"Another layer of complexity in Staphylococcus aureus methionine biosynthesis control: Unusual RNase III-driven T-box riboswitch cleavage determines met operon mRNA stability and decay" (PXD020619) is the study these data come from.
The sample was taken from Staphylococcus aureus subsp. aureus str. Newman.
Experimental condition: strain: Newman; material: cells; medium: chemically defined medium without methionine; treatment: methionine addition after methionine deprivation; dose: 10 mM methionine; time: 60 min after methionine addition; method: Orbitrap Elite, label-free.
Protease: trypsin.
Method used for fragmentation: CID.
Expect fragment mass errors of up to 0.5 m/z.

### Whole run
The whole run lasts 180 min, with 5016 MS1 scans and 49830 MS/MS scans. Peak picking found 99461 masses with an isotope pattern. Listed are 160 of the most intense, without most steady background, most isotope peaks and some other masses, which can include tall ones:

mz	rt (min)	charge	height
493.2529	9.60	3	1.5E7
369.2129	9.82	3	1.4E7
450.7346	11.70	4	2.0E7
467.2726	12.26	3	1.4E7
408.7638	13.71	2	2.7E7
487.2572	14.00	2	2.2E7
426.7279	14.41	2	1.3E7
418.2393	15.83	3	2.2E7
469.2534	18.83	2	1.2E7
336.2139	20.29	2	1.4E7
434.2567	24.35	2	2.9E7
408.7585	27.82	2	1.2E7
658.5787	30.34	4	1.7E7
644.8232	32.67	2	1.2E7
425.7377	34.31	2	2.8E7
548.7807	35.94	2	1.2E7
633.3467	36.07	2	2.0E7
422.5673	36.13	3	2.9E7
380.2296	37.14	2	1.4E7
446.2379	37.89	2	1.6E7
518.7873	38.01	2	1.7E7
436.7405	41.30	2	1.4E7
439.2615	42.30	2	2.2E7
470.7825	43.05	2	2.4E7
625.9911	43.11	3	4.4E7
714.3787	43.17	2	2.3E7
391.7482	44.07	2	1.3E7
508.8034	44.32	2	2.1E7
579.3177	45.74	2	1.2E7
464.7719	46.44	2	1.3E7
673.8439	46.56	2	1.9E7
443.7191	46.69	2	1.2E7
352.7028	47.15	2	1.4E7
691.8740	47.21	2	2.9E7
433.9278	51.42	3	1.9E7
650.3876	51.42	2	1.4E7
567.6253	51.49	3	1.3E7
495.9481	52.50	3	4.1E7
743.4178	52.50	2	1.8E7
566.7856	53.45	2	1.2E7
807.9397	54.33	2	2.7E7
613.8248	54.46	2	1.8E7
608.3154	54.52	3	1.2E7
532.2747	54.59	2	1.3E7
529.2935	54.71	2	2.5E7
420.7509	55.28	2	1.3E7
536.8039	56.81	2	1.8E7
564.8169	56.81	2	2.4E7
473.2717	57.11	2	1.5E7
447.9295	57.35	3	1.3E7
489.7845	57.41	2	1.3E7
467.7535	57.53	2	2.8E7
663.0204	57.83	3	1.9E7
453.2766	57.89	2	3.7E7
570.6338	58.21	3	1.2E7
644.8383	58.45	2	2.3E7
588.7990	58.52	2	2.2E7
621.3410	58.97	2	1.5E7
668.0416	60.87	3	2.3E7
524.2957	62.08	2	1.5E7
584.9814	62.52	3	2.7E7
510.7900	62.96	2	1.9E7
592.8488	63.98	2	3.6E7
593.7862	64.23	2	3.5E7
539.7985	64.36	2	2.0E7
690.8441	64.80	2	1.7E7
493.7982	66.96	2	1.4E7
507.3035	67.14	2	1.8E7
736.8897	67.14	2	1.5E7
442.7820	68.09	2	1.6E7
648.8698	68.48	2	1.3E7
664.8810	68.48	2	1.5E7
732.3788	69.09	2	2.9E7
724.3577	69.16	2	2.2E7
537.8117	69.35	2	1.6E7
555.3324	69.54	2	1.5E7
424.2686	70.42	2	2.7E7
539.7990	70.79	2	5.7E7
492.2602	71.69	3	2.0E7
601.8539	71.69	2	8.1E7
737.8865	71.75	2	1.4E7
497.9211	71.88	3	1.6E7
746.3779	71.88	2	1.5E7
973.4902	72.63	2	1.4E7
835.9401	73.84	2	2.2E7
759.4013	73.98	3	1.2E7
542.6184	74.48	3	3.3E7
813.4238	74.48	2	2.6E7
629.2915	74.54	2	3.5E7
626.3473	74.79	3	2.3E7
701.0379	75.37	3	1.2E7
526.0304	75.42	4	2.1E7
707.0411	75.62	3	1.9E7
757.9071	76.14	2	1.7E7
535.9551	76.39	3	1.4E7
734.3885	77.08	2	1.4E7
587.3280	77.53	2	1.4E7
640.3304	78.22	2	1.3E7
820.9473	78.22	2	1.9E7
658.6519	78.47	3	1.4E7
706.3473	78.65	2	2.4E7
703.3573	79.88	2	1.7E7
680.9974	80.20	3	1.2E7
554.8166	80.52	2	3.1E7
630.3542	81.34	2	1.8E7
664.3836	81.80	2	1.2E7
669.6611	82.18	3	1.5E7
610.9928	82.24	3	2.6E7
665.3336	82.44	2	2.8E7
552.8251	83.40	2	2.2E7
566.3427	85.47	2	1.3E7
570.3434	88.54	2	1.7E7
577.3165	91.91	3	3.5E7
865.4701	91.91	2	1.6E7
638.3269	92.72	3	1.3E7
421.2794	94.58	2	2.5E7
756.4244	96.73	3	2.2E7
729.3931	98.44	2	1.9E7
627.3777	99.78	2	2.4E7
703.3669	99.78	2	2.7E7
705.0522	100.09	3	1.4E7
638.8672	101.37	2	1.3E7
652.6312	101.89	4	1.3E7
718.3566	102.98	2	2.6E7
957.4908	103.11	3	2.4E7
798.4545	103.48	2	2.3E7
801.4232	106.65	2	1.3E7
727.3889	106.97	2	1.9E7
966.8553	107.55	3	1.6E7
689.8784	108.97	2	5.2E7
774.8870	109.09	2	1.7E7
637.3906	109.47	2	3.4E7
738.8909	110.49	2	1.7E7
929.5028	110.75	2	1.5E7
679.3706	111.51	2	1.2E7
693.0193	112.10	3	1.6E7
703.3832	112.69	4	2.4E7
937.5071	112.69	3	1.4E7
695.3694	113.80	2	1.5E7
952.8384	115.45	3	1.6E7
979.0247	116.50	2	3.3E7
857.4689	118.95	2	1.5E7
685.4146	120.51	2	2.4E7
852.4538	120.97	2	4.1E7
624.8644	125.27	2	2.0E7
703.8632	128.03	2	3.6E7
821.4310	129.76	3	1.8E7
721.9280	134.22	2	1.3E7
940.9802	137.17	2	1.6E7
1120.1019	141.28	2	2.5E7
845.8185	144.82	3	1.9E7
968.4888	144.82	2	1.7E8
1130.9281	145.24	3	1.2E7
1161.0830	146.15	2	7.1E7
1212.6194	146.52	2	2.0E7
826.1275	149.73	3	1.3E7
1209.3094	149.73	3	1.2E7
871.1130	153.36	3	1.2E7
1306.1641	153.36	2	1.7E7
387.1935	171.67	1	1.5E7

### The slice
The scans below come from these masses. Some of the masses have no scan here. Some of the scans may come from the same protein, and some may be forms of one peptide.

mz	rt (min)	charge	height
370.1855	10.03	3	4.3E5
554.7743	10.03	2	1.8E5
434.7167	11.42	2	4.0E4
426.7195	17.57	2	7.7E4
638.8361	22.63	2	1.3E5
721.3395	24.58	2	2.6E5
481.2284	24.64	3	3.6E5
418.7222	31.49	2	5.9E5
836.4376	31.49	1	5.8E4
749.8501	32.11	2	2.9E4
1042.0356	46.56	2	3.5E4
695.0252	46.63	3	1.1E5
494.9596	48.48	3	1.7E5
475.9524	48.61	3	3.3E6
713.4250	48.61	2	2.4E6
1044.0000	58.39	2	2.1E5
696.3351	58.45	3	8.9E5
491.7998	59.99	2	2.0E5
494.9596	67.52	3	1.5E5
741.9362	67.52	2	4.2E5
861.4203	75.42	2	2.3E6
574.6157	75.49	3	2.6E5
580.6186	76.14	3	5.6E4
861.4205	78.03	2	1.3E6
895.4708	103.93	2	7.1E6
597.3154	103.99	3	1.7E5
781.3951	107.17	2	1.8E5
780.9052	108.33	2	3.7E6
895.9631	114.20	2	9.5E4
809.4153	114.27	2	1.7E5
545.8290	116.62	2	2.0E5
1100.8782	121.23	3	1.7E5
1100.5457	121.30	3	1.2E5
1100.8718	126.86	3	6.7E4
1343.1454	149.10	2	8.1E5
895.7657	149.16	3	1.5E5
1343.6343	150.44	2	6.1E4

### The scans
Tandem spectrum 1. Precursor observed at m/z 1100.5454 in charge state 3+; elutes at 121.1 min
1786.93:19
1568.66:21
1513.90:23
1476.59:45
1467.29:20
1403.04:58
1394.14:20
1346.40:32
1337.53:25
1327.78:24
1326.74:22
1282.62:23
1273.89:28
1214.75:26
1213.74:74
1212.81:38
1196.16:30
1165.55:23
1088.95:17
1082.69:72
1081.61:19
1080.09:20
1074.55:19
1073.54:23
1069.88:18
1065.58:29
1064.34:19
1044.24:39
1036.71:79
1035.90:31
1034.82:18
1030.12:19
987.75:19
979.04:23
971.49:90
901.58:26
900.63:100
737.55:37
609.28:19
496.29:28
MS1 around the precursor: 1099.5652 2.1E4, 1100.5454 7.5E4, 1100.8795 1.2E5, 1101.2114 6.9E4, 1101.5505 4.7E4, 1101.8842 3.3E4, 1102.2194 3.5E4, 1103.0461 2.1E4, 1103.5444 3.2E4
Best match: ATNALKESNGLIDSVTDDEILEAYQLM(ox)TTK
Estimated confidence: 90%
Matched peaks: y4 = 496.29; y5 = 609.28; y6 = 737.55; y7 = 900.63; y7 iso1 = 901.58; y8 = 971.49; b19²⁺ = 987.75; b20²⁺ = 1044.24; b11-H2O = 1081.61; b11-NH3 or y9-H2O = 1082.69; b22²⁺ = 1165.55; b12 = 1212.81; y10 = 1213.74; y10 iso1 = 1214.75; b24²⁺ = 1282.62; y11 = 1326.74; b13 = 1327.78; b25-H2O²⁺ = 1337.53; b25²⁺ = 1346.40; b26-H2O²⁺ or b26-NH3²⁺ = 1394.14; b26²⁺ = 1403.04; b27-H2O²⁺ = 1467.29; b27²⁺ = 1476.59; b15 = 1513.90; y15 = 1786.93

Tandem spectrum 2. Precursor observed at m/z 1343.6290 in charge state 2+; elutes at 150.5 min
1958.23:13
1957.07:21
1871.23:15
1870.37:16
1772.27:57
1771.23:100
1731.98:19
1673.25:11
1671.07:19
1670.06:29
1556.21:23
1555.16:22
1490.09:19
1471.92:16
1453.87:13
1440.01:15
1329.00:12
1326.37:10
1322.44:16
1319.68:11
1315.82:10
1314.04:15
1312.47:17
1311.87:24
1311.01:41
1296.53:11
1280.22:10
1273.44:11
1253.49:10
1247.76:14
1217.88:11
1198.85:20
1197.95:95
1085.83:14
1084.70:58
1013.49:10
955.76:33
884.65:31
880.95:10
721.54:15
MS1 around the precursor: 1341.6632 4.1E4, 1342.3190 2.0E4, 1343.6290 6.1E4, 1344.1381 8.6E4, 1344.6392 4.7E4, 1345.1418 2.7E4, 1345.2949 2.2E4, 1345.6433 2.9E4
Best match: ESN(deam)GLIDSVTDDEILEAYQLMTTK
Estimated confidence: 75%
Matched peaks: y6 = 721.54; y7 = 884.65; y8 = 955.76; y9 = 1084.70; y9 iso1 = 1085.83; y10 = 1197.95; y10 iso1 = 1198.85; b12 = 1247.76; y11 = 1311.01; y11 iso1 = 1311.87; y12 = 1440.01; b14-H2O = 1471.92; b14 = 1490.09; y13 = 1555.16; y13 iso1 = 1556.21; y14 = 1670.06; y14 iso1 = 1671.07; b16 = 1731.98; y15 = 1771.23; y15 iso1 = 1772.27; y16 = 1870.37; y16 iso1 = 1871.23; y17 = 1957.07; y17 iso1 = 1958.23

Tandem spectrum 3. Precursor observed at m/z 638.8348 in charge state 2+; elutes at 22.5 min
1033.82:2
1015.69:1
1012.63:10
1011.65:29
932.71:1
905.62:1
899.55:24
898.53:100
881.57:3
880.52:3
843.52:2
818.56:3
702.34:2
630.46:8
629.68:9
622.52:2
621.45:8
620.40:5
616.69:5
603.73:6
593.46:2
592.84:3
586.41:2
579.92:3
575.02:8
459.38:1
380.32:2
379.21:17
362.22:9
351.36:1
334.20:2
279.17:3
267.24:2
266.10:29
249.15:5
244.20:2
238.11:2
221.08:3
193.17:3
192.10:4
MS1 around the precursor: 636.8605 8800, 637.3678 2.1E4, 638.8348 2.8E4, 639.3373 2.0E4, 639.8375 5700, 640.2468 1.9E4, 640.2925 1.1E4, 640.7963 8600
Best match: AH(cam)LPVNENTPK
Estimated confidence: 55%
Alternatives: (cam)-AHLPVNENTPK (confidence 20%)
Too few site-determining ions to place the modification firmly.
Matched peaks under the best match: y2 = 244.20; b2-NH3 = 249.15; b2 = 266.10; b3-NH3 = 362.22; b3 = 379.21; b3 iso1 = 380.32; p-H2O²⁺ = 629.68; b7 = 818.56; y8-H2O = 880.52; y8 = 898.53; y8 iso1 = 899.55; y9 = 1011.65; y9 iso1 = 1012.63

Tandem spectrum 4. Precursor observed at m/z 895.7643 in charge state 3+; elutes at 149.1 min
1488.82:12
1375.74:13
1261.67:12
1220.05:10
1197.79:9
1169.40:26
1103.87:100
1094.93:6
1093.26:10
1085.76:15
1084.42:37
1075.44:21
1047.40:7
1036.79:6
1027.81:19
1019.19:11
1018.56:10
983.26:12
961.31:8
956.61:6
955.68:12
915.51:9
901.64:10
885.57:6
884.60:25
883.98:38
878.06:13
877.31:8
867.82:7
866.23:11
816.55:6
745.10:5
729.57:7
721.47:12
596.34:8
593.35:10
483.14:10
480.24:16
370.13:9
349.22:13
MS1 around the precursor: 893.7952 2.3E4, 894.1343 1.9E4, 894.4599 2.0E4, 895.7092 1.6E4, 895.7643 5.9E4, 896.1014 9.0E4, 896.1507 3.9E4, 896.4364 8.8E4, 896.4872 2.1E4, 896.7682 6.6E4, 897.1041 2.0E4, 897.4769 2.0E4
Best match: ESNGLIDSVTDDEILEAYQLMTTK
Estimated confidence: 99%
Matched peaks: y3 = 349.22; b4-H2O = 370.13; y4 = 480.24; b5-H2O = 483.14; y5 = 593.35; b6-H2O = 596.34; y6 = 721.47; b7 = 729.57; b14²⁺ = 745.10; b8 = 816.55; b16²⁺ = 866.23; y15-H2O²⁺ or y15-NH3²⁺ = 877.31; y7 = 884.60; y7 iso1 = 885.57; b17²⁺ = 901.64; b9 = 915.51; y8 = 955.68; y8 iso1 = 956.61; b18²⁺ = 983.26; y18-H2O²⁺ = 1027.81; y18²⁺ = 1036.79; b19²⁺ = 1047.40; y9 = 1084.42; y19²⁺ = 1093.26; b20²⁺ = 1103.87; b21²⁺ or y21-H2O²⁺ = 1169.40; y10 = 1197.79; b22²⁺ = 1220.05; b13 = 1375.74; b14 = 1488.82

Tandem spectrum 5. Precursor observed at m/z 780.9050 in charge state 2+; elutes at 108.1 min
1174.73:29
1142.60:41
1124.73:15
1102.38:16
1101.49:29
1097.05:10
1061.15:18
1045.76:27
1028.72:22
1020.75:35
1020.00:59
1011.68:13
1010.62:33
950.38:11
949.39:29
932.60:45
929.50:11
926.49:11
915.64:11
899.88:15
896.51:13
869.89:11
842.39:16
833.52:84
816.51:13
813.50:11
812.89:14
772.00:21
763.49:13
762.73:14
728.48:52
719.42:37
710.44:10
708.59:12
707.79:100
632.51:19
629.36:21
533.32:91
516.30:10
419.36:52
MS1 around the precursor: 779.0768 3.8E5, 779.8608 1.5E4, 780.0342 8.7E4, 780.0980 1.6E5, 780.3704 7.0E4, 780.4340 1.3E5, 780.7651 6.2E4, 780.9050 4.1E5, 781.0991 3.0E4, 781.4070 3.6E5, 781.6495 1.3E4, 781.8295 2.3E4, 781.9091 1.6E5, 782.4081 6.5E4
Best match: SGEIELVNSVNPFR
Estimated confidence: 99%
Matched peaks: y3 = 419.36; b5 = 516.30; y4 = 533.32; b6 = 629.36; y5 = 632.51; b7-H2O = 710.44; y6 = 719.42; b7 = 728.48; p-H2O²⁺ = 772.00; y7-NH3 = 816.51; y7 = 833.52; b8 = 842.39; y8-NH3 = 915.64; b9 = 929.50; y8 = 932.60; b10-H2O = 1010.62; b10-H2O iso1 = 1011.68; b10 or y9-NH3 = 1028.72; y9 = 1045.76; b11-H2O = 1124.73; b11 = 1142.60; y10 = 1174.73

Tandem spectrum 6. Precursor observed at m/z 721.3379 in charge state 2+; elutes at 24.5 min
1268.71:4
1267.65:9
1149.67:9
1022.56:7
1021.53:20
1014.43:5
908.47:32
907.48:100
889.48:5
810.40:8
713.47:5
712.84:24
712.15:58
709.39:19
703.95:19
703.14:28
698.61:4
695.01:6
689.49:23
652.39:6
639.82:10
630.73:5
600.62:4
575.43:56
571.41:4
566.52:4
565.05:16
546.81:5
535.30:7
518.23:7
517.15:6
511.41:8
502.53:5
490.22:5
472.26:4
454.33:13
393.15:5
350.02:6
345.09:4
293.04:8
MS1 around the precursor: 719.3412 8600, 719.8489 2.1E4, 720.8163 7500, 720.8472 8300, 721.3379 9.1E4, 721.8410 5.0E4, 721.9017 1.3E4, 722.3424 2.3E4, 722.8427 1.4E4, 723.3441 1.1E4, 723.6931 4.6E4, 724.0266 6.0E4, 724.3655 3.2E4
Best match: YEGANPTGSFKDR
Estimated confidence: 99%
Matched peaks: b2 = 293.04; b3 = 350.02; a4 = 393.15; y8²⁺ = 454.33; y9²⁺ = 511.41; b5-H2O = 517.15; b5-NH3 = 518.23; b5 = 535.30; y10²⁺ = 546.81; y4 = 565.05; y11²⁺ = 575.43; y12²⁺ = 639.82; y5 = 652.39; y6 = 709.39; p-H2O²⁺ = 712.15; y7 = 810.40; y8-H2O = 889.48; y8 = 907.48; y8 iso1 = 908.47; y9 = 1021.53; y9 iso1 = 1022.56; y11 = 1149.67; b12 = 1267.65; b12 iso1 = 1268.71

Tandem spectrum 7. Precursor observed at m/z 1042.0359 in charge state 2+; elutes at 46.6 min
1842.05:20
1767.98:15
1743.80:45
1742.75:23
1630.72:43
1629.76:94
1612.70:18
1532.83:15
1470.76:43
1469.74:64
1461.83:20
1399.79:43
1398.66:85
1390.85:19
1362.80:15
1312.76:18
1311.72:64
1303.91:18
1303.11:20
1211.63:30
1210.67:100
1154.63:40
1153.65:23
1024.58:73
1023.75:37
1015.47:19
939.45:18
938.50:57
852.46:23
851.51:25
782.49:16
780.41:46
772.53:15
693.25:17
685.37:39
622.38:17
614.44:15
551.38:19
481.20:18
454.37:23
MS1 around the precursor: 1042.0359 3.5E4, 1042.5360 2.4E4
Best match: KIVIC(cam)ASTGNTSASAAAYAAR
Estimated confidence: 99%
Matched peaks: b4 = 454.37; y5 = 551.38; b5 = 614.44; y6 = 622.38; b6 = 685.37; y7 = 693.25; b7 = 772.53; y8 = 780.41; y9 = 851.51; y10 = 938.50; y10 iso1 = 939.45; y12 = 1153.65; y13 = 1210.67; y13 iso1 = 1211.63; y14 = 1311.72; y14 iso1 = 1312.76; a14 = 1362.80; b14 = 1390.85; y15 = 1398.66; y15 iso1 = 1399.79; b15 = 1461.83; y16 = 1469.74; y16 iso1 = 1470.76; b16 = 1532.83; y17-NH3 = 1612.70; y17 = 1629.76; y17 iso1 = 1630.72; y18 = 1742.75; y19 = 1842.05

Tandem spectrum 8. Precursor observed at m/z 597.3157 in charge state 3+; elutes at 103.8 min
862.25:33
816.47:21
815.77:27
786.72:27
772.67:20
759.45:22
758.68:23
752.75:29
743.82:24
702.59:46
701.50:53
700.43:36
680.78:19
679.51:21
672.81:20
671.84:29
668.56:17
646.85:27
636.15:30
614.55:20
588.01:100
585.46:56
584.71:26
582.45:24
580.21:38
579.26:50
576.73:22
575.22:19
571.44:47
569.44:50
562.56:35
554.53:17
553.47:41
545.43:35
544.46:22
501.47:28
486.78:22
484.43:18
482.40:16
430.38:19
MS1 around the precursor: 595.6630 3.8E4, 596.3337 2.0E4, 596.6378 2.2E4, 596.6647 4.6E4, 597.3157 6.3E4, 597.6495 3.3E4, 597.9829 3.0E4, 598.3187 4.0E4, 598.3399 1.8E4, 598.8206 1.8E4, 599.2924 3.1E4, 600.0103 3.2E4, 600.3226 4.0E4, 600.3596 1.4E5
Best match: EGVFSEPASNASIAGLIK
Estimated confidence: 99%
Matched peaks: y4 = 430.38; y5 = 501.47; b11²⁺ = 545.43; y12²⁺ = 571.44; y6 = 614.55; y13²⁺ = 636.15; y14²⁺ = 679.51; b14²⁺ = 680.78; b15-H2O²⁺ = 700.43; y7 = 701.50; y8 = 772.67

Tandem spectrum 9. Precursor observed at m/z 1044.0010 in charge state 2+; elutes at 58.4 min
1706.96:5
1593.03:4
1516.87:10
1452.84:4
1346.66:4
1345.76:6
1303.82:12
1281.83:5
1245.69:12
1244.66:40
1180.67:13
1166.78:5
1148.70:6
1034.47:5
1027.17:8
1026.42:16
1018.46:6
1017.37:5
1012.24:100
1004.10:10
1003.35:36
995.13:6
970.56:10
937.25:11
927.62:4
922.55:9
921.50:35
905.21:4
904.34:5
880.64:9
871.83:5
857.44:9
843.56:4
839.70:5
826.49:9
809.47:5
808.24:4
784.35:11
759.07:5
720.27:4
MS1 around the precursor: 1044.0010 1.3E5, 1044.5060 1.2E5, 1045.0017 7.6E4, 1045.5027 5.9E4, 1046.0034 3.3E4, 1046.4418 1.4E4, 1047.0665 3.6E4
Best match: LTLNEGNTPLIHC(cam)ENM(ox)SK
Estimated confidence: 99%
Matched peaks: y13²⁺ = 759.07; y6 = 784.35; b8-NH3 = 826.49; b8 = 843.56; y15²⁺ = 880.64; y7 = 921.50; b16²⁺ = 927.62; y16²⁺ = 937.25; y8 = 1034.47; b11-H2O = 1148.70; b11 = 1166.78; y10 = 1244.66; y10 iso1 = 1245.69; b12 = 1303.82; y11 = 1345.76; y11 iso1 = 1346.66; y13 = 1516.87; b14 = 1593.03; b15 = 1706.96

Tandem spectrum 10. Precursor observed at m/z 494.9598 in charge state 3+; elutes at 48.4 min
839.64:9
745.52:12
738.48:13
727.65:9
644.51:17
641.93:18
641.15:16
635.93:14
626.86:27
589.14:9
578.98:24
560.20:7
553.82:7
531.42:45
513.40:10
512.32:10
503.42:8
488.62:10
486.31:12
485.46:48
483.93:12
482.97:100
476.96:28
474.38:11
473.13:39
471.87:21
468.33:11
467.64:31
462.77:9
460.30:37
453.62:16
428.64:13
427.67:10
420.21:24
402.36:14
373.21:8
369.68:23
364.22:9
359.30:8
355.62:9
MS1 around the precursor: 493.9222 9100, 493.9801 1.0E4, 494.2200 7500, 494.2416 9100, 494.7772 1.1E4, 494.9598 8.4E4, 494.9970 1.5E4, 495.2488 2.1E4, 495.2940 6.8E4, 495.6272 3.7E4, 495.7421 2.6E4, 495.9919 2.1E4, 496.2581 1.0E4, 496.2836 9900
Best match: VIK(cam)NPETIATAIR
Estimated confidence: 55%
Alternatives: (cam)-VIKNPETIATAIR (confidence 15%)
Too few site-determining ions to place the modification firmly.
Matched peaks under the best match: y3 = 359.30; b6²⁺ = 369.68; y7²⁺ = 373.21; b7²⁺ = 420.21; y4 = 460.30; b8²⁺ = 476.96; b4 or b9²⁺ = 512.32; y5 = 531.42; b10-H2O²⁺ = 553.82; y11²⁺ = 635.93; y6 = 644.51; b6 = 738.48; y7 = 745.52

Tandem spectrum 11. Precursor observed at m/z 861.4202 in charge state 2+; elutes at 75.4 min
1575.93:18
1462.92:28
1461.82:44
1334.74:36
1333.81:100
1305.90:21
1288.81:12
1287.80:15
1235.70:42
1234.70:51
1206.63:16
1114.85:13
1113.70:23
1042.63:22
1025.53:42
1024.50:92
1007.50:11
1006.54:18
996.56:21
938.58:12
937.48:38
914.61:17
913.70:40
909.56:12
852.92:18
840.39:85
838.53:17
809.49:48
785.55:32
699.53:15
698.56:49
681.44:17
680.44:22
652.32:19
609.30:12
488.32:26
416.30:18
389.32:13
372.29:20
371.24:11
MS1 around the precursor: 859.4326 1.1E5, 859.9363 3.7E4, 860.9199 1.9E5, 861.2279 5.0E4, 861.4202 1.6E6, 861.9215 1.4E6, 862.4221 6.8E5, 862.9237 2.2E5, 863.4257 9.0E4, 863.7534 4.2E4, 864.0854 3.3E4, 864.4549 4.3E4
Best match: unidentified

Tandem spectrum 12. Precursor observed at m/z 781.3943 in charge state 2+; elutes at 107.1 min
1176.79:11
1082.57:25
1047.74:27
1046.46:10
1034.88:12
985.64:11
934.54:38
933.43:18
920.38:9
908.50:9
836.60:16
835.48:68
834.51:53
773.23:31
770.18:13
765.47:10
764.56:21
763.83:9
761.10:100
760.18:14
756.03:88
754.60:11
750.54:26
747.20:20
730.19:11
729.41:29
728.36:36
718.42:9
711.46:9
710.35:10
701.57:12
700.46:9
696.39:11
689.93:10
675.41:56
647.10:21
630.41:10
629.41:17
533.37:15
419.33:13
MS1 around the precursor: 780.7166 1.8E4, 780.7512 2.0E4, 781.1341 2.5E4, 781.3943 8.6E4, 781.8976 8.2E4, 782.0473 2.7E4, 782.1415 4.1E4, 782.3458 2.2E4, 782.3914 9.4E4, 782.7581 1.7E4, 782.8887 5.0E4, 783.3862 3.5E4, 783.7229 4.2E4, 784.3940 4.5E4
Against scan 5, the neutral mass is about 0.98 Da heavier. The peaks in common include scan 5's b6, b7, y3 and y4.
Best match: SGEIELVN(deam)SVNPFR
Estimated confidence: 65%
Matched peaks: y3 = 419.33; y4 = 533.37; b6 = 629.41; a7 or y12-H2O²⁺ = 700.46; b7 = 728.36; y7 = 834.51; y8 = 933.43

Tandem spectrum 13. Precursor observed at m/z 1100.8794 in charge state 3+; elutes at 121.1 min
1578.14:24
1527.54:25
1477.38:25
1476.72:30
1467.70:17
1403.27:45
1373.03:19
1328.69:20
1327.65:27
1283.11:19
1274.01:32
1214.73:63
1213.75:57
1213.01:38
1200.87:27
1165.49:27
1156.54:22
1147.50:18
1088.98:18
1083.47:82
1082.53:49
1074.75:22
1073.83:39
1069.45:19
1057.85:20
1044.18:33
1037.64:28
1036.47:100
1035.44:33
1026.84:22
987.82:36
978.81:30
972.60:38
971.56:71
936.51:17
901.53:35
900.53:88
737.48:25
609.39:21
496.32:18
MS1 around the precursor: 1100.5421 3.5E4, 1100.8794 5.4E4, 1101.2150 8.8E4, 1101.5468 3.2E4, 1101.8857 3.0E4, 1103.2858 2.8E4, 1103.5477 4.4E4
Best match: ATNALKESN(deam)GLIDSVTDDEILEAYQLM(ox)TTK
Estimated confidence: 45%
Alternatives: ATNALKESNGLIDSVTDDEILEAYQLM(ox)TTK with an M+1 precursor (confidence 25%); ATN(deam)ALKESNGLIDSVTDDEILEAYQLM(ox)TTK (confidence 10%)
Matched peaks under the best match: y4 = 496.32; y5 = 609.39; y6 = 737.48; y7 = 900.53; y7 iso1 = 901.53; y8 = 971.56; y8 iso1 = 972.60; b22²⁺ = 1165.49; b12 or y10 = 1213.75; b24²⁺ = 1283.11; b26²⁺ = 1403.27; b27-H2O²⁺ = 1467.70; b27²⁺ = 1476.72; b28²⁺ = 1527.54; b29²⁺ = 1578.14

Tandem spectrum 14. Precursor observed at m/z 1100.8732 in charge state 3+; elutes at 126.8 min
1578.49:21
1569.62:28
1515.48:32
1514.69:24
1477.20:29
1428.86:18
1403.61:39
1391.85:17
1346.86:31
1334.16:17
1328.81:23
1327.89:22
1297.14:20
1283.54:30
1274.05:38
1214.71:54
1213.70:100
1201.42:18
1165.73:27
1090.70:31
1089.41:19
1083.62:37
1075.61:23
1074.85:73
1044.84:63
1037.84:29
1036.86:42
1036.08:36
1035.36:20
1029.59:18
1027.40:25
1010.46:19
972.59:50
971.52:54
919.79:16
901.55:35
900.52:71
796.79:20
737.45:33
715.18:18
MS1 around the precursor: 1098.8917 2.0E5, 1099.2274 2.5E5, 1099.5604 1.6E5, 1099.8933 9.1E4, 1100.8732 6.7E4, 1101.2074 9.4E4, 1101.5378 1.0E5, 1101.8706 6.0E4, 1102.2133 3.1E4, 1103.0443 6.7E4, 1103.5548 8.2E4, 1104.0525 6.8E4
Relative to scan 1, this peptide measures about 0.98 Da heavier. Shared peaks include that scan's b22²⁺, b25²⁺, y6, y7 and y8.
Best match: ATNALKESN(deam)GLIDSVTDDEILEAYQLM(ox)TTK
Estimated confidence: 55%
Alternatives: ATN(deam)ALKESNGLIDSVTDDEILEAYQLM(ox)TTK (confidence 10%)
Too few site-determining ions to place the modification firmly.
Matched peaks under the best match: y6 = 737.45; y7 = 900.52; y7 iso1 = 901.55; y8 = 971.52; y18²⁺ or b20²⁺ = 1044.84; b22²⁺ = 1165.73; b23²⁺ = 1201.42; y10 or b12 = 1213.70; b13 = 1328.81; b25²⁺ = 1346.86; b26²⁺ = 1403.61; b27²⁺ = 1477.20; b15 = 1514.69

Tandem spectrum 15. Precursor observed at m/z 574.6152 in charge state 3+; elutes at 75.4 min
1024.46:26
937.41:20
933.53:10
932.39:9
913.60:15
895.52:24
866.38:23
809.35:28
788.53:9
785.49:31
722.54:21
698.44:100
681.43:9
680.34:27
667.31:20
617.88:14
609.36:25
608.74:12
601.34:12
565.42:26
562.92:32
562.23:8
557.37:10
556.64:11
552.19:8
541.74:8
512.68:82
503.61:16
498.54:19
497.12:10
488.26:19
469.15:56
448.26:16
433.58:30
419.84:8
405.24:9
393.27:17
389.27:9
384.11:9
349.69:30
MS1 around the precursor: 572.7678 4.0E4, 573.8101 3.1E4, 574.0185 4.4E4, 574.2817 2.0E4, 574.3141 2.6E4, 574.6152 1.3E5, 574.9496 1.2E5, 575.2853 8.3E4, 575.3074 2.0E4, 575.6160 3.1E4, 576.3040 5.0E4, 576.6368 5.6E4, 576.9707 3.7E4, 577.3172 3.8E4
Best match: not identified

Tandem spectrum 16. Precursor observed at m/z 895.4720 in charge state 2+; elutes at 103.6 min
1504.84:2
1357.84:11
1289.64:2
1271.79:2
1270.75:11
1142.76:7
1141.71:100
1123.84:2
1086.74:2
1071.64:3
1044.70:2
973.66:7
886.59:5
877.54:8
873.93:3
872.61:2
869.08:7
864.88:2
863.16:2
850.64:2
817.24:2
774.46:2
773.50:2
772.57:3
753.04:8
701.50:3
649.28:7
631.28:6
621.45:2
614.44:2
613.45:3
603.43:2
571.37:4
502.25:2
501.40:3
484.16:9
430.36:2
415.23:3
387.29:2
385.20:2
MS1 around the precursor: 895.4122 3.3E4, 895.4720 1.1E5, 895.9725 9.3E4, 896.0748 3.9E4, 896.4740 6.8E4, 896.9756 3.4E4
Same neutral mass as scan 8, at another charge and at about the same time. The peaks in common include that scan's y4, y5, y6, y7, y8 and y12²⁺.
Best match: EGVFSEPASNASIAGLIK
Estimated confidence: 99%
Matched peaks: b4-H2O = 415.23; y4 = 430.36; y5 = 501.40; y12²⁺ = 571.37; y6 = 614.44; a6 = 621.45; b6-H2O = 631.28; b6 = 649.28; y7 = 701.50; y15²⁺ = 753.04; y8 = 772.57; y10 = 973.66; y11 = 1044.70; b11-H2O = 1071.64; y12 = 1141.71; y12 iso1 = 1142.76; y13 = 1270.75; y13 iso1 = 1271.79; b13 = 1289.64; y14 = 1357.84; y15 = 1504.84

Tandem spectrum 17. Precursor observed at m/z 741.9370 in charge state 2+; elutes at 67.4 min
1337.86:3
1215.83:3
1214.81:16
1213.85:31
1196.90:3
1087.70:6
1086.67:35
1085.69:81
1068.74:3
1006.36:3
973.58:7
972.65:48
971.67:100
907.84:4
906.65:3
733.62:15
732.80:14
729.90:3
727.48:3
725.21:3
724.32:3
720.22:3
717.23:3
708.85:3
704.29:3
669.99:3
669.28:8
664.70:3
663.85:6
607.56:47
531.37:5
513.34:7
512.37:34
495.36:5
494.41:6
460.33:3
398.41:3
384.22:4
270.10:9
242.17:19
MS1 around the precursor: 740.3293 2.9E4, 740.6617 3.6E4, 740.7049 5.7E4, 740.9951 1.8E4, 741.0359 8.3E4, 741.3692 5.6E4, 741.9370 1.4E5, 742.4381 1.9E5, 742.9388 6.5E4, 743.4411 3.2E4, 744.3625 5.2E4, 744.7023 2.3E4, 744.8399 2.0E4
Best match: (cam)-VIKNPETIATAIR
Estimated confidence: 85%
Matched peaks: a2 = 242.17; b2 = 270.10; b3 = 398.41; y4 = 460.33; b4-H2O = 494.41; b4 = 512.37; y5 = 531.37; y11²⁺ = 607.56; y7-H2O = 727.48; p-H2O²⁺ = 732.80; y9 = 971.67; y9 iso1 = 972.65; y10-NH3 = 1068.74; y10 = 1085.69; y10 iso1 = 1086.67; y11 = 1213.85; y11 iso1 = 1214.81

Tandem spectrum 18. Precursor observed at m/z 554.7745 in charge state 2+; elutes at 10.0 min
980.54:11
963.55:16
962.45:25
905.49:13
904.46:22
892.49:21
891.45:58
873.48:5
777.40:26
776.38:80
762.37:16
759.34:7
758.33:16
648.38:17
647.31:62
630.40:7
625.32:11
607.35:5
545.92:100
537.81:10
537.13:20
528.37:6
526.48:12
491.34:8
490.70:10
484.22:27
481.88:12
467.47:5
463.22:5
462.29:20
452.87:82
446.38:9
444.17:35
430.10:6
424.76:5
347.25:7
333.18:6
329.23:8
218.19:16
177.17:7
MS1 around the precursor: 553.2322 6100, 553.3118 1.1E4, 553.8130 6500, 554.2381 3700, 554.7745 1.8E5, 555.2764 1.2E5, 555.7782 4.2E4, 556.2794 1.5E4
Best match: GFKEYHEAK
Estimated confidence: 99%
Matched peaks: a2 = 177.17; y2 = 218.19; y3-H2O = 329.23; b3 = 333.18; y3 = 347.25; b7²⁺ = 446.38; y7²⁺ = 452.87; b4 = 462.29; b4 iso1 = 463.22; b8²⁺ = 481.88; y4 = 484.22; y8²⁺ = 526.48; p-H2O²⁺ = 545.92; b5-H2O = 607.35; b5 = 625.32; y5-NH3 = 630.40; y5 = 647.31; y5 iso1 = 648.38; y6-H2O = 758.33; b6 = 762.37; y6 = 776.38; y6 iso1 = 777.40; b7-H2O = 873.48; b7 = 891.45; b7 iso1 = 892.49; y7 = 904.46; y7 iso1 = 905.49; b8 = 962.45; b8 iso1 = 963.55

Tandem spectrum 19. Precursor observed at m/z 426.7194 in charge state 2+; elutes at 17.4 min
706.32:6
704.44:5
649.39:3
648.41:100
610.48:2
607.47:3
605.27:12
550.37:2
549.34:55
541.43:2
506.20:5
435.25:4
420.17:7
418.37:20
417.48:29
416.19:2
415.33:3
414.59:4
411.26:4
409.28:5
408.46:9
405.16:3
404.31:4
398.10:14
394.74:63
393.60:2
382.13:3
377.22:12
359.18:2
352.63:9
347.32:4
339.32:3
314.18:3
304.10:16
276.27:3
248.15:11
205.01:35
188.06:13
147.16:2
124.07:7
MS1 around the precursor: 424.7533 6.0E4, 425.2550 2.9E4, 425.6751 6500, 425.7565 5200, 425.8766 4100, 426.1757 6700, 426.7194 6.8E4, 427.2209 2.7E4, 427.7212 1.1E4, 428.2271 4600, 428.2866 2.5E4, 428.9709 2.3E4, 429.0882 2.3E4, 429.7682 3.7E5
Best match: GM(ox)VMAVTK
Estimated confidence: 99%
Matched peaks: y1 = 147.16; b2-NH3 = 188.06; b2 = 205.01; y2 = 248.15; a3 = 276.27; b3 = 304.10; y3 = 347.32; y7²⁺ = 398.10; p-H2O²⁺ = 417.48; b4 = 435.25; b5 = 506.20; y5 = 549.34; y5 iso1 = 550.37; b6 = 605.27; y6 = 648.41; y6 iso1 = 649.39; b7 = 706.32

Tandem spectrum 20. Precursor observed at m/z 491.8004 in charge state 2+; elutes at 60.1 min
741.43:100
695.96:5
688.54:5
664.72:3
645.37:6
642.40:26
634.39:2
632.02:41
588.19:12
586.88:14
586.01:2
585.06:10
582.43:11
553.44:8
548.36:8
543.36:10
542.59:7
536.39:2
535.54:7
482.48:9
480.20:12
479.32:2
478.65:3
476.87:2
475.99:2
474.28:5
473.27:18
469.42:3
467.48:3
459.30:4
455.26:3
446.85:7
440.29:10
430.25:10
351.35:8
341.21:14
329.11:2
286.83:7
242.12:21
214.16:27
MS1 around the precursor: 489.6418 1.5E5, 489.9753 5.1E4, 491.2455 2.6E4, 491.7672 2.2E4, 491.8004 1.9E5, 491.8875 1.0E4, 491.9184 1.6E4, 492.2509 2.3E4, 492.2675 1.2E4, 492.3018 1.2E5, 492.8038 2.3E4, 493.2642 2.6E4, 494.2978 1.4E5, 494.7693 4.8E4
Best match: (cam)-AIVVIPEGK
Estimated confidence: 60%
Matched peaks: a2 = 214.16; b2 = 242.12; b3 = 341.21; y4 = 430.25; b4 = 440.29; y5 = 543.36; b5 = 553.44; y6 = 642.40; y7 = 741.43

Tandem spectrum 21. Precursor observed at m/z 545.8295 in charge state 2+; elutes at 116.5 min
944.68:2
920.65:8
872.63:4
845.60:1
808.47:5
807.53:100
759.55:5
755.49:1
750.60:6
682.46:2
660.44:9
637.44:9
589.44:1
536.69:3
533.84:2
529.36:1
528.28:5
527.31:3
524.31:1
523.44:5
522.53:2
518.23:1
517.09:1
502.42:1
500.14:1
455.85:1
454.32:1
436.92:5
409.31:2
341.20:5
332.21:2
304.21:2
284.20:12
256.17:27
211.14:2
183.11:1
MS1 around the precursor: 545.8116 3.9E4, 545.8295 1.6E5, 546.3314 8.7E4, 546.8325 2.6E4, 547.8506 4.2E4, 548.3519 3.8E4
Best match: (cam)-ILGIDLYVK
Estimated confidence: 85%
Matched peaks: a2 = 256.17; b2 = 284.20; b3 = 341.20; y3 = 409.31; b4 = 454.32; y5 = 637.44; b6 = 682.46; y6 = 750.60; y7 = 807.53; y7 iso1 = 808.47; y8 = 920.65; b8 = 944.68

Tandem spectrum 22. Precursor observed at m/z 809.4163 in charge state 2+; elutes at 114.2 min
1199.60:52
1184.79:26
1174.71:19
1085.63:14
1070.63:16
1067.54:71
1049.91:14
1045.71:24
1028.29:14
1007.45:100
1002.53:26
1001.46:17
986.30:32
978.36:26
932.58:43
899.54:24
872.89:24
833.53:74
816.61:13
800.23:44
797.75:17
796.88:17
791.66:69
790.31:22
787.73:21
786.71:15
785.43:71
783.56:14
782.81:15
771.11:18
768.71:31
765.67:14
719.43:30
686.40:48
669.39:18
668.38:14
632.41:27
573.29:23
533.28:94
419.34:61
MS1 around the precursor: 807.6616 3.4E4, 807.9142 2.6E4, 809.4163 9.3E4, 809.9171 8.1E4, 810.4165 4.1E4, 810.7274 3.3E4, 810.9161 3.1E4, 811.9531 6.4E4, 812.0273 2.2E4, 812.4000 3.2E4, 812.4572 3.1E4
Against scan 5, the neutral mass is about 57.02 Da heavier. Recurring here: that scan's y3, y4, y5, y6, y7, y8, y9 and y10. Moved by the same mass: scan 5's b5 to 573.29, b6 to 686.40, b7 to 785.43, b8 to 899.54, b11 to 1199.60.
Best match: (cam)-SGEIELVNSVNPFR
Estimated confidence: 55%
Alternatives: SGE(cam)IELVNSVNPFR (confidence 10%)
Too few site-determining ions to place the modification firmly.
Matched peaks under the best match: y3 = 419.34; y4 = 533.28; b5 = 573.29; y5 = 632.41; b6-H2O = 668.38; b6-NH3 = 669.39; b6 = 686.40; y6 = 719.43; b7 = 785.43; p-H2O²⁺ = 800.23; y7 = 833.53; b8 = 899.54; y8 = 932.58; y9 = 1045.71; b10 = 1085.63; y10 = 1174.71; b11 = 1199.60

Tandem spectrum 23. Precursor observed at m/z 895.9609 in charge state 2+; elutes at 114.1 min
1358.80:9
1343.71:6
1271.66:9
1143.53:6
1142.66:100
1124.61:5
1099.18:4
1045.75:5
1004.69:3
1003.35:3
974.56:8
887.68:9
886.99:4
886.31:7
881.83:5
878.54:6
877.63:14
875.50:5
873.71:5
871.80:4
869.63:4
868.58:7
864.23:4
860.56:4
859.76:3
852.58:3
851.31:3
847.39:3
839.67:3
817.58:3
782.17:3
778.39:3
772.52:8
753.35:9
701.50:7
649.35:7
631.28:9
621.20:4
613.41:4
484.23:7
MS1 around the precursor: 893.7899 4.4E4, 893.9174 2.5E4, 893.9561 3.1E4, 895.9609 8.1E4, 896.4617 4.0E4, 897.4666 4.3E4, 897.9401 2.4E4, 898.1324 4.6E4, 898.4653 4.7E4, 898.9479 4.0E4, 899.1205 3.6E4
Relative to scan 16, the neutral mass is about 0.98 Da heavier. Recurring here: that scan's b6, y7, y8 and y15²⁺.
Best match: EGVFSEPASN(deam)ASIAGLIK
Estimated confidence: 98%
Matched peaks: b6-H2O = 631.28; b6 = 649.35; y7 = 701.50; y15²⁺ = 753.35; y8 = 772.52; p-H2O²⁺ = 886.99; y10 = 974.56; y11 = 1045.75; y12-H2O = 1124.61; y12 = 1142.66; y12 iso1 = 1143.53; y13 = 1271.66; b14-H2O = 1343.71; y14 = 1358.80

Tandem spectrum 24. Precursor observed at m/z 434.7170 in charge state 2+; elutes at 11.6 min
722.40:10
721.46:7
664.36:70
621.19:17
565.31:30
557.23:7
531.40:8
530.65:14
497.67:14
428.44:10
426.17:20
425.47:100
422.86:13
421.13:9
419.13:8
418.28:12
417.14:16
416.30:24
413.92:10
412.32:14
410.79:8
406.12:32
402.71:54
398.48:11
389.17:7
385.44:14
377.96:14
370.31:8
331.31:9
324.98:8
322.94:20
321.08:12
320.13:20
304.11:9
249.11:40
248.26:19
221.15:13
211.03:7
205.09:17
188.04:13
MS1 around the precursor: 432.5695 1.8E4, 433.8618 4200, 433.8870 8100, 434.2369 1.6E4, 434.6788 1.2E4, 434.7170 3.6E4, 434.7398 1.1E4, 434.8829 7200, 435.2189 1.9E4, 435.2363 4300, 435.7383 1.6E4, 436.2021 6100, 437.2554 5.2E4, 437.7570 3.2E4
Compared with scan 19, this peptide measures about 16.00 Da heavier. Shared peaks include scan 19's b2, b3 and y2. Moved by the same mass, divided by the ion's charge: that scan's b6 to 621.19, b7 to 722.40, y5 to 565.31, y6 to 664.36, y7²⁺ to 406.12.
Best match: GM(ox)VM(ox)AVTK
Estimated confidence: 99%
Matched peaks: b2 = 205.09; y2 = 248.26; b3 = 304.11; y7²⁺ = 406.12; y4 = 418.28; p-H2O²⁺ = 425.47; y5 = 565.31; b6 = 621.19; y6 = 664.36; b7 = 722.40

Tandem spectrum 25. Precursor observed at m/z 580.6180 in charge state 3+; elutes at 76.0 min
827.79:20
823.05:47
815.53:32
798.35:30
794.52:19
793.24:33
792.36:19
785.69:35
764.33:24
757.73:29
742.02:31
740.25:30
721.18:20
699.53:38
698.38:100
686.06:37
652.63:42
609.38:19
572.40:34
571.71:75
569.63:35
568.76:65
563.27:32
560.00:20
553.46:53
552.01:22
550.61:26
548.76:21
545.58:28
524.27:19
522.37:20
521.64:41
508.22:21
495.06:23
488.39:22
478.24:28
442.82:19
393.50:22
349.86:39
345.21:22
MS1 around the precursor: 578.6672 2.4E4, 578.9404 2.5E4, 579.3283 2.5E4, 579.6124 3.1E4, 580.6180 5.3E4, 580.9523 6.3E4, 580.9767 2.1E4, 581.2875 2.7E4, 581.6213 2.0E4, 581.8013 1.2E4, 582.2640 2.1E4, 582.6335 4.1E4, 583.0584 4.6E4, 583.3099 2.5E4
Best match: M(ox)FGFQAEGASPIVQNK
Estimated confidence: 90%
Matched peaks: y7²⁺ = 393.50; b8²⁺ = 442.82; b9²⁺ = 478.24; y4 = 488.39; b10²⁺ or y10²⁺ = 521.64; b5-H2O = 609.38; b6 or y6 = 698.38; b14²⁺ = 740.25; y7 = 785.69

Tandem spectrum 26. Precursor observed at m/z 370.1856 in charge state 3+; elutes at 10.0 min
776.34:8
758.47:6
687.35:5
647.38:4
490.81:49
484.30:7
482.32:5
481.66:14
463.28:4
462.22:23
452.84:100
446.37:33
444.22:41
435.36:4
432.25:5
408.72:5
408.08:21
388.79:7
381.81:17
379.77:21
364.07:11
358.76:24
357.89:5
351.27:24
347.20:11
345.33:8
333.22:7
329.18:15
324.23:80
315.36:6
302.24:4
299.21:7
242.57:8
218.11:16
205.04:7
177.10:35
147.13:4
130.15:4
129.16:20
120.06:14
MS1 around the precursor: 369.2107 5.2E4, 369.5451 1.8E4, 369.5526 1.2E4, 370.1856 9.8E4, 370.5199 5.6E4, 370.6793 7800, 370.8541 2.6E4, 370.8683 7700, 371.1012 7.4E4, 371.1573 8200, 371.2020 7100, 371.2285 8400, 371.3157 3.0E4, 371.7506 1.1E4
The same neutral mass as scan 18, in a different charge state and at about the same time. Shared peaks include that scan's b7²⁺, b8²⁺, y2, y3, y4, y5, y6 and y7²⁺.
Best match: GFKEYHEAK
Estimated confidence: 99%
Matched peaks: F immonium = 120.06; y1-H2O = 129.16; y1 = 147.13; a2 = 177.10; b2 = 205.04; y2 = 218.11; y4²⁺ = 242.57; y5²⁺ = 324.23; y3-H2O = 329.18; b3 = 333.22; y3 = 347.20; y8³⁺ = 351.27; p-H2O³⁺ = 364.07; y6-H2O²⁺ = 379.77; b6²⁺ = 381.81; y6²⁺ = 388.79; b7²⁺ = 446.37; y7²⁺ = 452.84; b4 = 462.22; b4 iso1 = 463.28; b8²⁺ = 481.66; y4 = 484.30; y5 = 647.38; y6 = 776.34

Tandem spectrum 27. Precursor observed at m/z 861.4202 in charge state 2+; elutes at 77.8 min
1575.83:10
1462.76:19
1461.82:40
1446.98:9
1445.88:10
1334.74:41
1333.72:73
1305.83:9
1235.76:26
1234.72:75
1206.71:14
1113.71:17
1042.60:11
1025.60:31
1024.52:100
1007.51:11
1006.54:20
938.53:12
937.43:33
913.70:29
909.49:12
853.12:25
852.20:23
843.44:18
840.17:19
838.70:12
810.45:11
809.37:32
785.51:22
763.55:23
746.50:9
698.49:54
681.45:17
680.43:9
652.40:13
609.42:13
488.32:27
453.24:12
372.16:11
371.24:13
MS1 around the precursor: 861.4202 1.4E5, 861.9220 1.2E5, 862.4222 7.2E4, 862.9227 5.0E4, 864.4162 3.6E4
Best match: no confident match

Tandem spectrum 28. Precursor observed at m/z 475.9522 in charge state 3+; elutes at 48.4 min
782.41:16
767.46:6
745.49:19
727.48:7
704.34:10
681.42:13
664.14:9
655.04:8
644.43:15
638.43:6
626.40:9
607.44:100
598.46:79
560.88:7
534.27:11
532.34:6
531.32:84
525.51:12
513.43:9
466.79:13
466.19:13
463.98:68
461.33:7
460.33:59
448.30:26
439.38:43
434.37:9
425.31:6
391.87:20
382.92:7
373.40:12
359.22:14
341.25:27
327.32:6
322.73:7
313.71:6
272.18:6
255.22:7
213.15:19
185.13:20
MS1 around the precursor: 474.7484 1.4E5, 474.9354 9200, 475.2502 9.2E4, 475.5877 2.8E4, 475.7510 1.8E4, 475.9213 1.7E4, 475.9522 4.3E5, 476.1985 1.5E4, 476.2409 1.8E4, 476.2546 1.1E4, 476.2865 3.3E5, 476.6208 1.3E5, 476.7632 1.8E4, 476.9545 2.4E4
Relative to scan 17, this peptide measures about 57.02 Da lighter. The peaks in common include that scan's y4, y5 and y11²⁺. Moved by the same mass: that scan's b2 to 213.15.
Best match: VIKNPETIATAIR
Estimated confidence: 99%
Matched peaks: a2 = 185.13; b2 = 213.15; y6-H2O²⁺ = 313.71; y6²⁺ = 322.73; y3 = 359.22; y7²⁺ = 373.40; b7-H2O²⁺ = 382.92; b7²⁺ = 391.87; b8-H2O²⁺ = 439.38; b8²⁺ = 448.30; y4 = 460.33; y4 iso1 = 461.33; b10-H2O²⁺ = 525.51; y5 = 531.32; y5 iso1 = 532.34; b11-H2O²⁺ = 560.88; y11-H2O²⁺ = 598.46; y11²⁺ = 607.44; b12²⁺ or y6-H2O = 626.40; y6 = 644.43; y12-H2O²⁺ = 655.04; y12²⁺ = 664.14; b6 = 681.42; y7-H2O = 727.48; y7 = 745.49; b7 = 782.41

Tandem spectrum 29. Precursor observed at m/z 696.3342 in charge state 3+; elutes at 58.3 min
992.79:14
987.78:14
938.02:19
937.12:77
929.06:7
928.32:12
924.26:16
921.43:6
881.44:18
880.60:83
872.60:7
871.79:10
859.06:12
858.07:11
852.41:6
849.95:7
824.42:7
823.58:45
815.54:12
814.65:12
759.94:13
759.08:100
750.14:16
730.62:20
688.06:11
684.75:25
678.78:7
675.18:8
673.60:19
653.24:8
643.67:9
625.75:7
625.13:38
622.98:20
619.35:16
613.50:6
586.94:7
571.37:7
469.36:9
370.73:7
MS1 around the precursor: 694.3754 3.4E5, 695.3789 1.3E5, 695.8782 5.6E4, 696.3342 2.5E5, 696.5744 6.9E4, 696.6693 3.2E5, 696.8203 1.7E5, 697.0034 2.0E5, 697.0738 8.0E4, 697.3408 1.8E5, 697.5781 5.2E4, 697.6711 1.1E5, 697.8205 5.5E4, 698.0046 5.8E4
Same neutral mass as scan 9, in a different charge state and at about the same time. Shared peaks include scan 9's y7, y13²⁺, y15²⁺ and y16²⁺.
Best match: LTLNEGNTPLIHC(cam)ENM(ox)SK
Estimated confidence: 99%
Matched peaks: b5 = 571.37; y10²⁺ = 622.98; y16³⁺ = 625.13; y11²⁺ = 673.60; y12²⁺ = 730.62; y13²⁺ = 759.08; y14²⁺ = 823.58; y15²⁺ = 880.60; y7 = 921.43; y16²⁺ = 937.12; y17²⁺ = 987.78

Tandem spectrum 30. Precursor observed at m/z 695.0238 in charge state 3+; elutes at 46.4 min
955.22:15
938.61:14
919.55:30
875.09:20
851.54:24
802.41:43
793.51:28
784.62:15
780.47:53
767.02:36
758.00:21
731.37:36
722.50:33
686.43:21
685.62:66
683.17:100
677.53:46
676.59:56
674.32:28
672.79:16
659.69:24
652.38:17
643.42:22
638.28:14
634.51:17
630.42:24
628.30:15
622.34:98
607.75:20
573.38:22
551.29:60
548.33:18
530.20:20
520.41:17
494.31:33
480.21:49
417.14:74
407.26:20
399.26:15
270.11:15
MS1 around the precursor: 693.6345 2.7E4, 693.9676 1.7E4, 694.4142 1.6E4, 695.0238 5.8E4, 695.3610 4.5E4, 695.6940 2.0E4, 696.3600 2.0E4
The same neutral mass as scan 7, in a different charge state and at about the same time. Shared peaks include scan 7's b6, y5, y6, y8, y9 and y10.
Best match: KIVIC(cam)ASTGNTSASAAAYAAR
Estimated confidence: 99%
Matched peaks: y4 = 480.21; y11²⁺ = 520.41; y5 = 551.29; b11²⁺ = 573.38; y6 = 622.34; b13-H2O²⁺ = 643.42; b13²⁺ = 652.38; b6 = 685.62; b6 iso1 = 686.43; b15-H2O²⁺ = 722.50; b15²⁺ = 731.37; b16-H2O²⁺ = 758.00; b16²⁺ = 767.02; y8 = 780.47; b17-H2O²⁺ = 793.51; b17²⁺ = 802.41; y9 = 851.54; b18-H2O²⁺ = 875.09; b19²⁺ = 919.55; y10 = 938.61; b20²⁺ = 955.22

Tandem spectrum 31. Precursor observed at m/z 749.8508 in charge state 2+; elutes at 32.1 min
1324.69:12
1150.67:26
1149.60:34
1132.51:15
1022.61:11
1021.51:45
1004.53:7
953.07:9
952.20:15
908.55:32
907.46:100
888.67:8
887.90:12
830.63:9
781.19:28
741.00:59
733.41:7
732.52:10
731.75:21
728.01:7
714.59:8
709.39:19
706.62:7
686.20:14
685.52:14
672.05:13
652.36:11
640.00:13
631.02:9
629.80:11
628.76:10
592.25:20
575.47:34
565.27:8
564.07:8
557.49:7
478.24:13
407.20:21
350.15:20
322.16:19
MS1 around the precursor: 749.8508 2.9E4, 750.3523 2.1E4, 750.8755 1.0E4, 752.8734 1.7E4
Compared with scan 6, this peptide measures about 57.03 Da heavier. Recurring here: that scan's y4, y5, y6, y8, y9, y11, y11²⁺ and y12²⁺. Moved by the same mass: scan 6's b2 to 350.15, b3 to 407.20, b5 to 592.25, b12 to 1324.69.
Best match: (cam)-YEGANPTGSFKDR
Estimated confidence: 85%
Matched peaks: a2 = 322.16; b2 = 350.15; b3 = 407.20; b4 = 478.24; y4 = 565.27; y11²⁺ = 575.47; b5 = 592.25; y12²⁺ = 640.00; y5 = 652.36; y6 = 709.39; p-H2O²⁺ = 741.00; y8 = 907.46; y8 iso1 = 908.55; y9-NH3 = 1004.53; y9 = 1021.51; y9 iso1 = 1022.61; y11-NH3 = 1132.51; y11 = 1149.60; y11 iso1 = 1150.67; b12 = 1324.69

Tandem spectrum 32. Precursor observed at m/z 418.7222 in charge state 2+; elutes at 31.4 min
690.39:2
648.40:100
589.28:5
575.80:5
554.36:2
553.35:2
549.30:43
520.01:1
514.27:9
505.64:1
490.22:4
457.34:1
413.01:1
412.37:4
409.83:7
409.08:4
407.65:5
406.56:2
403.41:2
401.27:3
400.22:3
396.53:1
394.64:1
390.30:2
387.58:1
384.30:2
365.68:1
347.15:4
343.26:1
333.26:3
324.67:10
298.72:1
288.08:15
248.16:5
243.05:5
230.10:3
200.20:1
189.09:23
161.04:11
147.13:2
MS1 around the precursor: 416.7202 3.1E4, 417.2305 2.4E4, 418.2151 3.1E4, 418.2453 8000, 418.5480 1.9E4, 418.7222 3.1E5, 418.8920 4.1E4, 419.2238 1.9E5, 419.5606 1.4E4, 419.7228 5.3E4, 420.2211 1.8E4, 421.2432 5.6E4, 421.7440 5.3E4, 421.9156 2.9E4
Compared with scan 19, the neutral mass is about 15.99 Da lighter. Recurring here: scan 19's y1, y2, y3, y5 and y6. Moved by the same mass: scan 19's b2 to 189.09, b3 to 288.08, b5 to 490.22, b6 to 589.28, b7 to 690.39.
Best match: GMVMAVTK
Estimated confidence: 99%
Matched peaks: y1 = 147.13; a2 = 161.04; b2 = 189.09; y2-H2O = 230.10; y2 = 248.16; b3 = 288.08; y6²⁺ = 324.67; y3 = 347.15; y4-H2O = 400.22; p-H2O²⁺ = 409.83; b5 = 490.22; y5 = 549.30; b6 = 589.28; y6 = 648.40; b7 = 690.39

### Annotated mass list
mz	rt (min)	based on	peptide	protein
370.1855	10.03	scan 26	GFKEYHEAK	thrC
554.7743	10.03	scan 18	GFKEYHEAK	thrC
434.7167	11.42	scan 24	GM(ox)VM(ox)AVTK	thrC
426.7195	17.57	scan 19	GM(ox)VMAVTK	thrC
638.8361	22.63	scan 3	AH(cam)LPVNENTPK (uncertain)	thrC, if the peptide is right
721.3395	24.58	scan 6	YEGANPTGSFKDR	thrC
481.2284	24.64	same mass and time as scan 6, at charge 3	YEGANPTGSFKDR	thrC
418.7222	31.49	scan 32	GMVMAVTK	thrC
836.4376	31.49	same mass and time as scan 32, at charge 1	GMVMAVTK	thrC
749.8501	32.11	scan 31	(cam)-YEGANPTGSFKDR	thrC
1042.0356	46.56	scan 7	KIVIC(cam)ASTGNTSASAAAYAAR	thrC
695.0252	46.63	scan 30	KIVIC(cam)ASTGNTSASAAAYAAR	thrC
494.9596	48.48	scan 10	VIK(cam)NPETIATAIR (uncertain)	thrC, if the peptide is right
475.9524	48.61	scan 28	VIKNPETIATAIR	thrC
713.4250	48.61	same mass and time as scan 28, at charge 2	VIKNPETIATAIR	thrC
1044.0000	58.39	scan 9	LTLNEGNTPLIHC(cam)ENM(ox)SK	thrC
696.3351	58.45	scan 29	LTLNEGNTPLIHC(cam)ENM(ox)SK	thrC
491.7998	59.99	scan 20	(cam)-AIVVIPEGK (uncertain)	thrC, if the peptide is right
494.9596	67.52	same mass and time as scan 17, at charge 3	(cam)-VIKNPETIATAIR	thrC
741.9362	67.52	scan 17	(cam)-VIKNPETIATAIR	thrC
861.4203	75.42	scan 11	unknown	-
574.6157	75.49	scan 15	unknown	-
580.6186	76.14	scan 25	M(ox)FGFQAEGASPIVQNK	thrC
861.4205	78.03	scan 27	unknown	-
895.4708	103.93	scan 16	EGVFSEPASNASIAGLIK	thrC
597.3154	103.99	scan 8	EGVFSEPASNASIAGLIK	thrC
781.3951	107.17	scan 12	SGEIELVN(deam)SVNPFR (uncertain)	thrC, if the peptide is right
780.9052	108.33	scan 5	SGEIELVNSVNPFR	thrC
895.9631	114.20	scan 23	EGVFSEPASN(deam)ASIAGLIK	thrC
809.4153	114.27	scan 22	(cam)-SGEIELVNSVNPFR (uncertain)	thrC, if the peptide is right
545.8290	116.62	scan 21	(cam)-ILGIDLYVK	thrC
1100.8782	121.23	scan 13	ATNALKESN(deam)GLIDSVTDDEILEAYQLM(ox)TTK (only a guess)	thrC, if the peptide is right
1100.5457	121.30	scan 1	ATNALKESNGLIDSVTDDEILEAYQLM(ox)TTK	thrC
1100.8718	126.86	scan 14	ATNALKESN(deam)GLIDSVTDDEILEAYQLM(ox)TTK (uncertain)	thrC, if the peptide is right
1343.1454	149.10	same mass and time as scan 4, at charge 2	ESNGLIDSVTDDEILEAYQLMTTK	thrC
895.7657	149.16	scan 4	ESNGLIDSVTDDEILEAYQLMTTK	thrC
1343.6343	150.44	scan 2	ESN(deam)GLIDSVTDDEILEAYQLMTTK (uncertain)	thrC, if the peptide is right

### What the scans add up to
- Scans 1, 4, 5, 6, 7, 8, 9, 16, 17, 18, 19, 21, 23, 24, 25, 26, 28, 29, 30, 31 and 32: 12 peptides of Threonine synthase (thrC, A0A0H3KG89). These scans cover residues 24-71, 78-98, 147-160, 199-207, 214-242 and 252-299 of its 353 residues. Scans 2, 3, 10, 12, 13, 14, 20 and 22 may belong here too.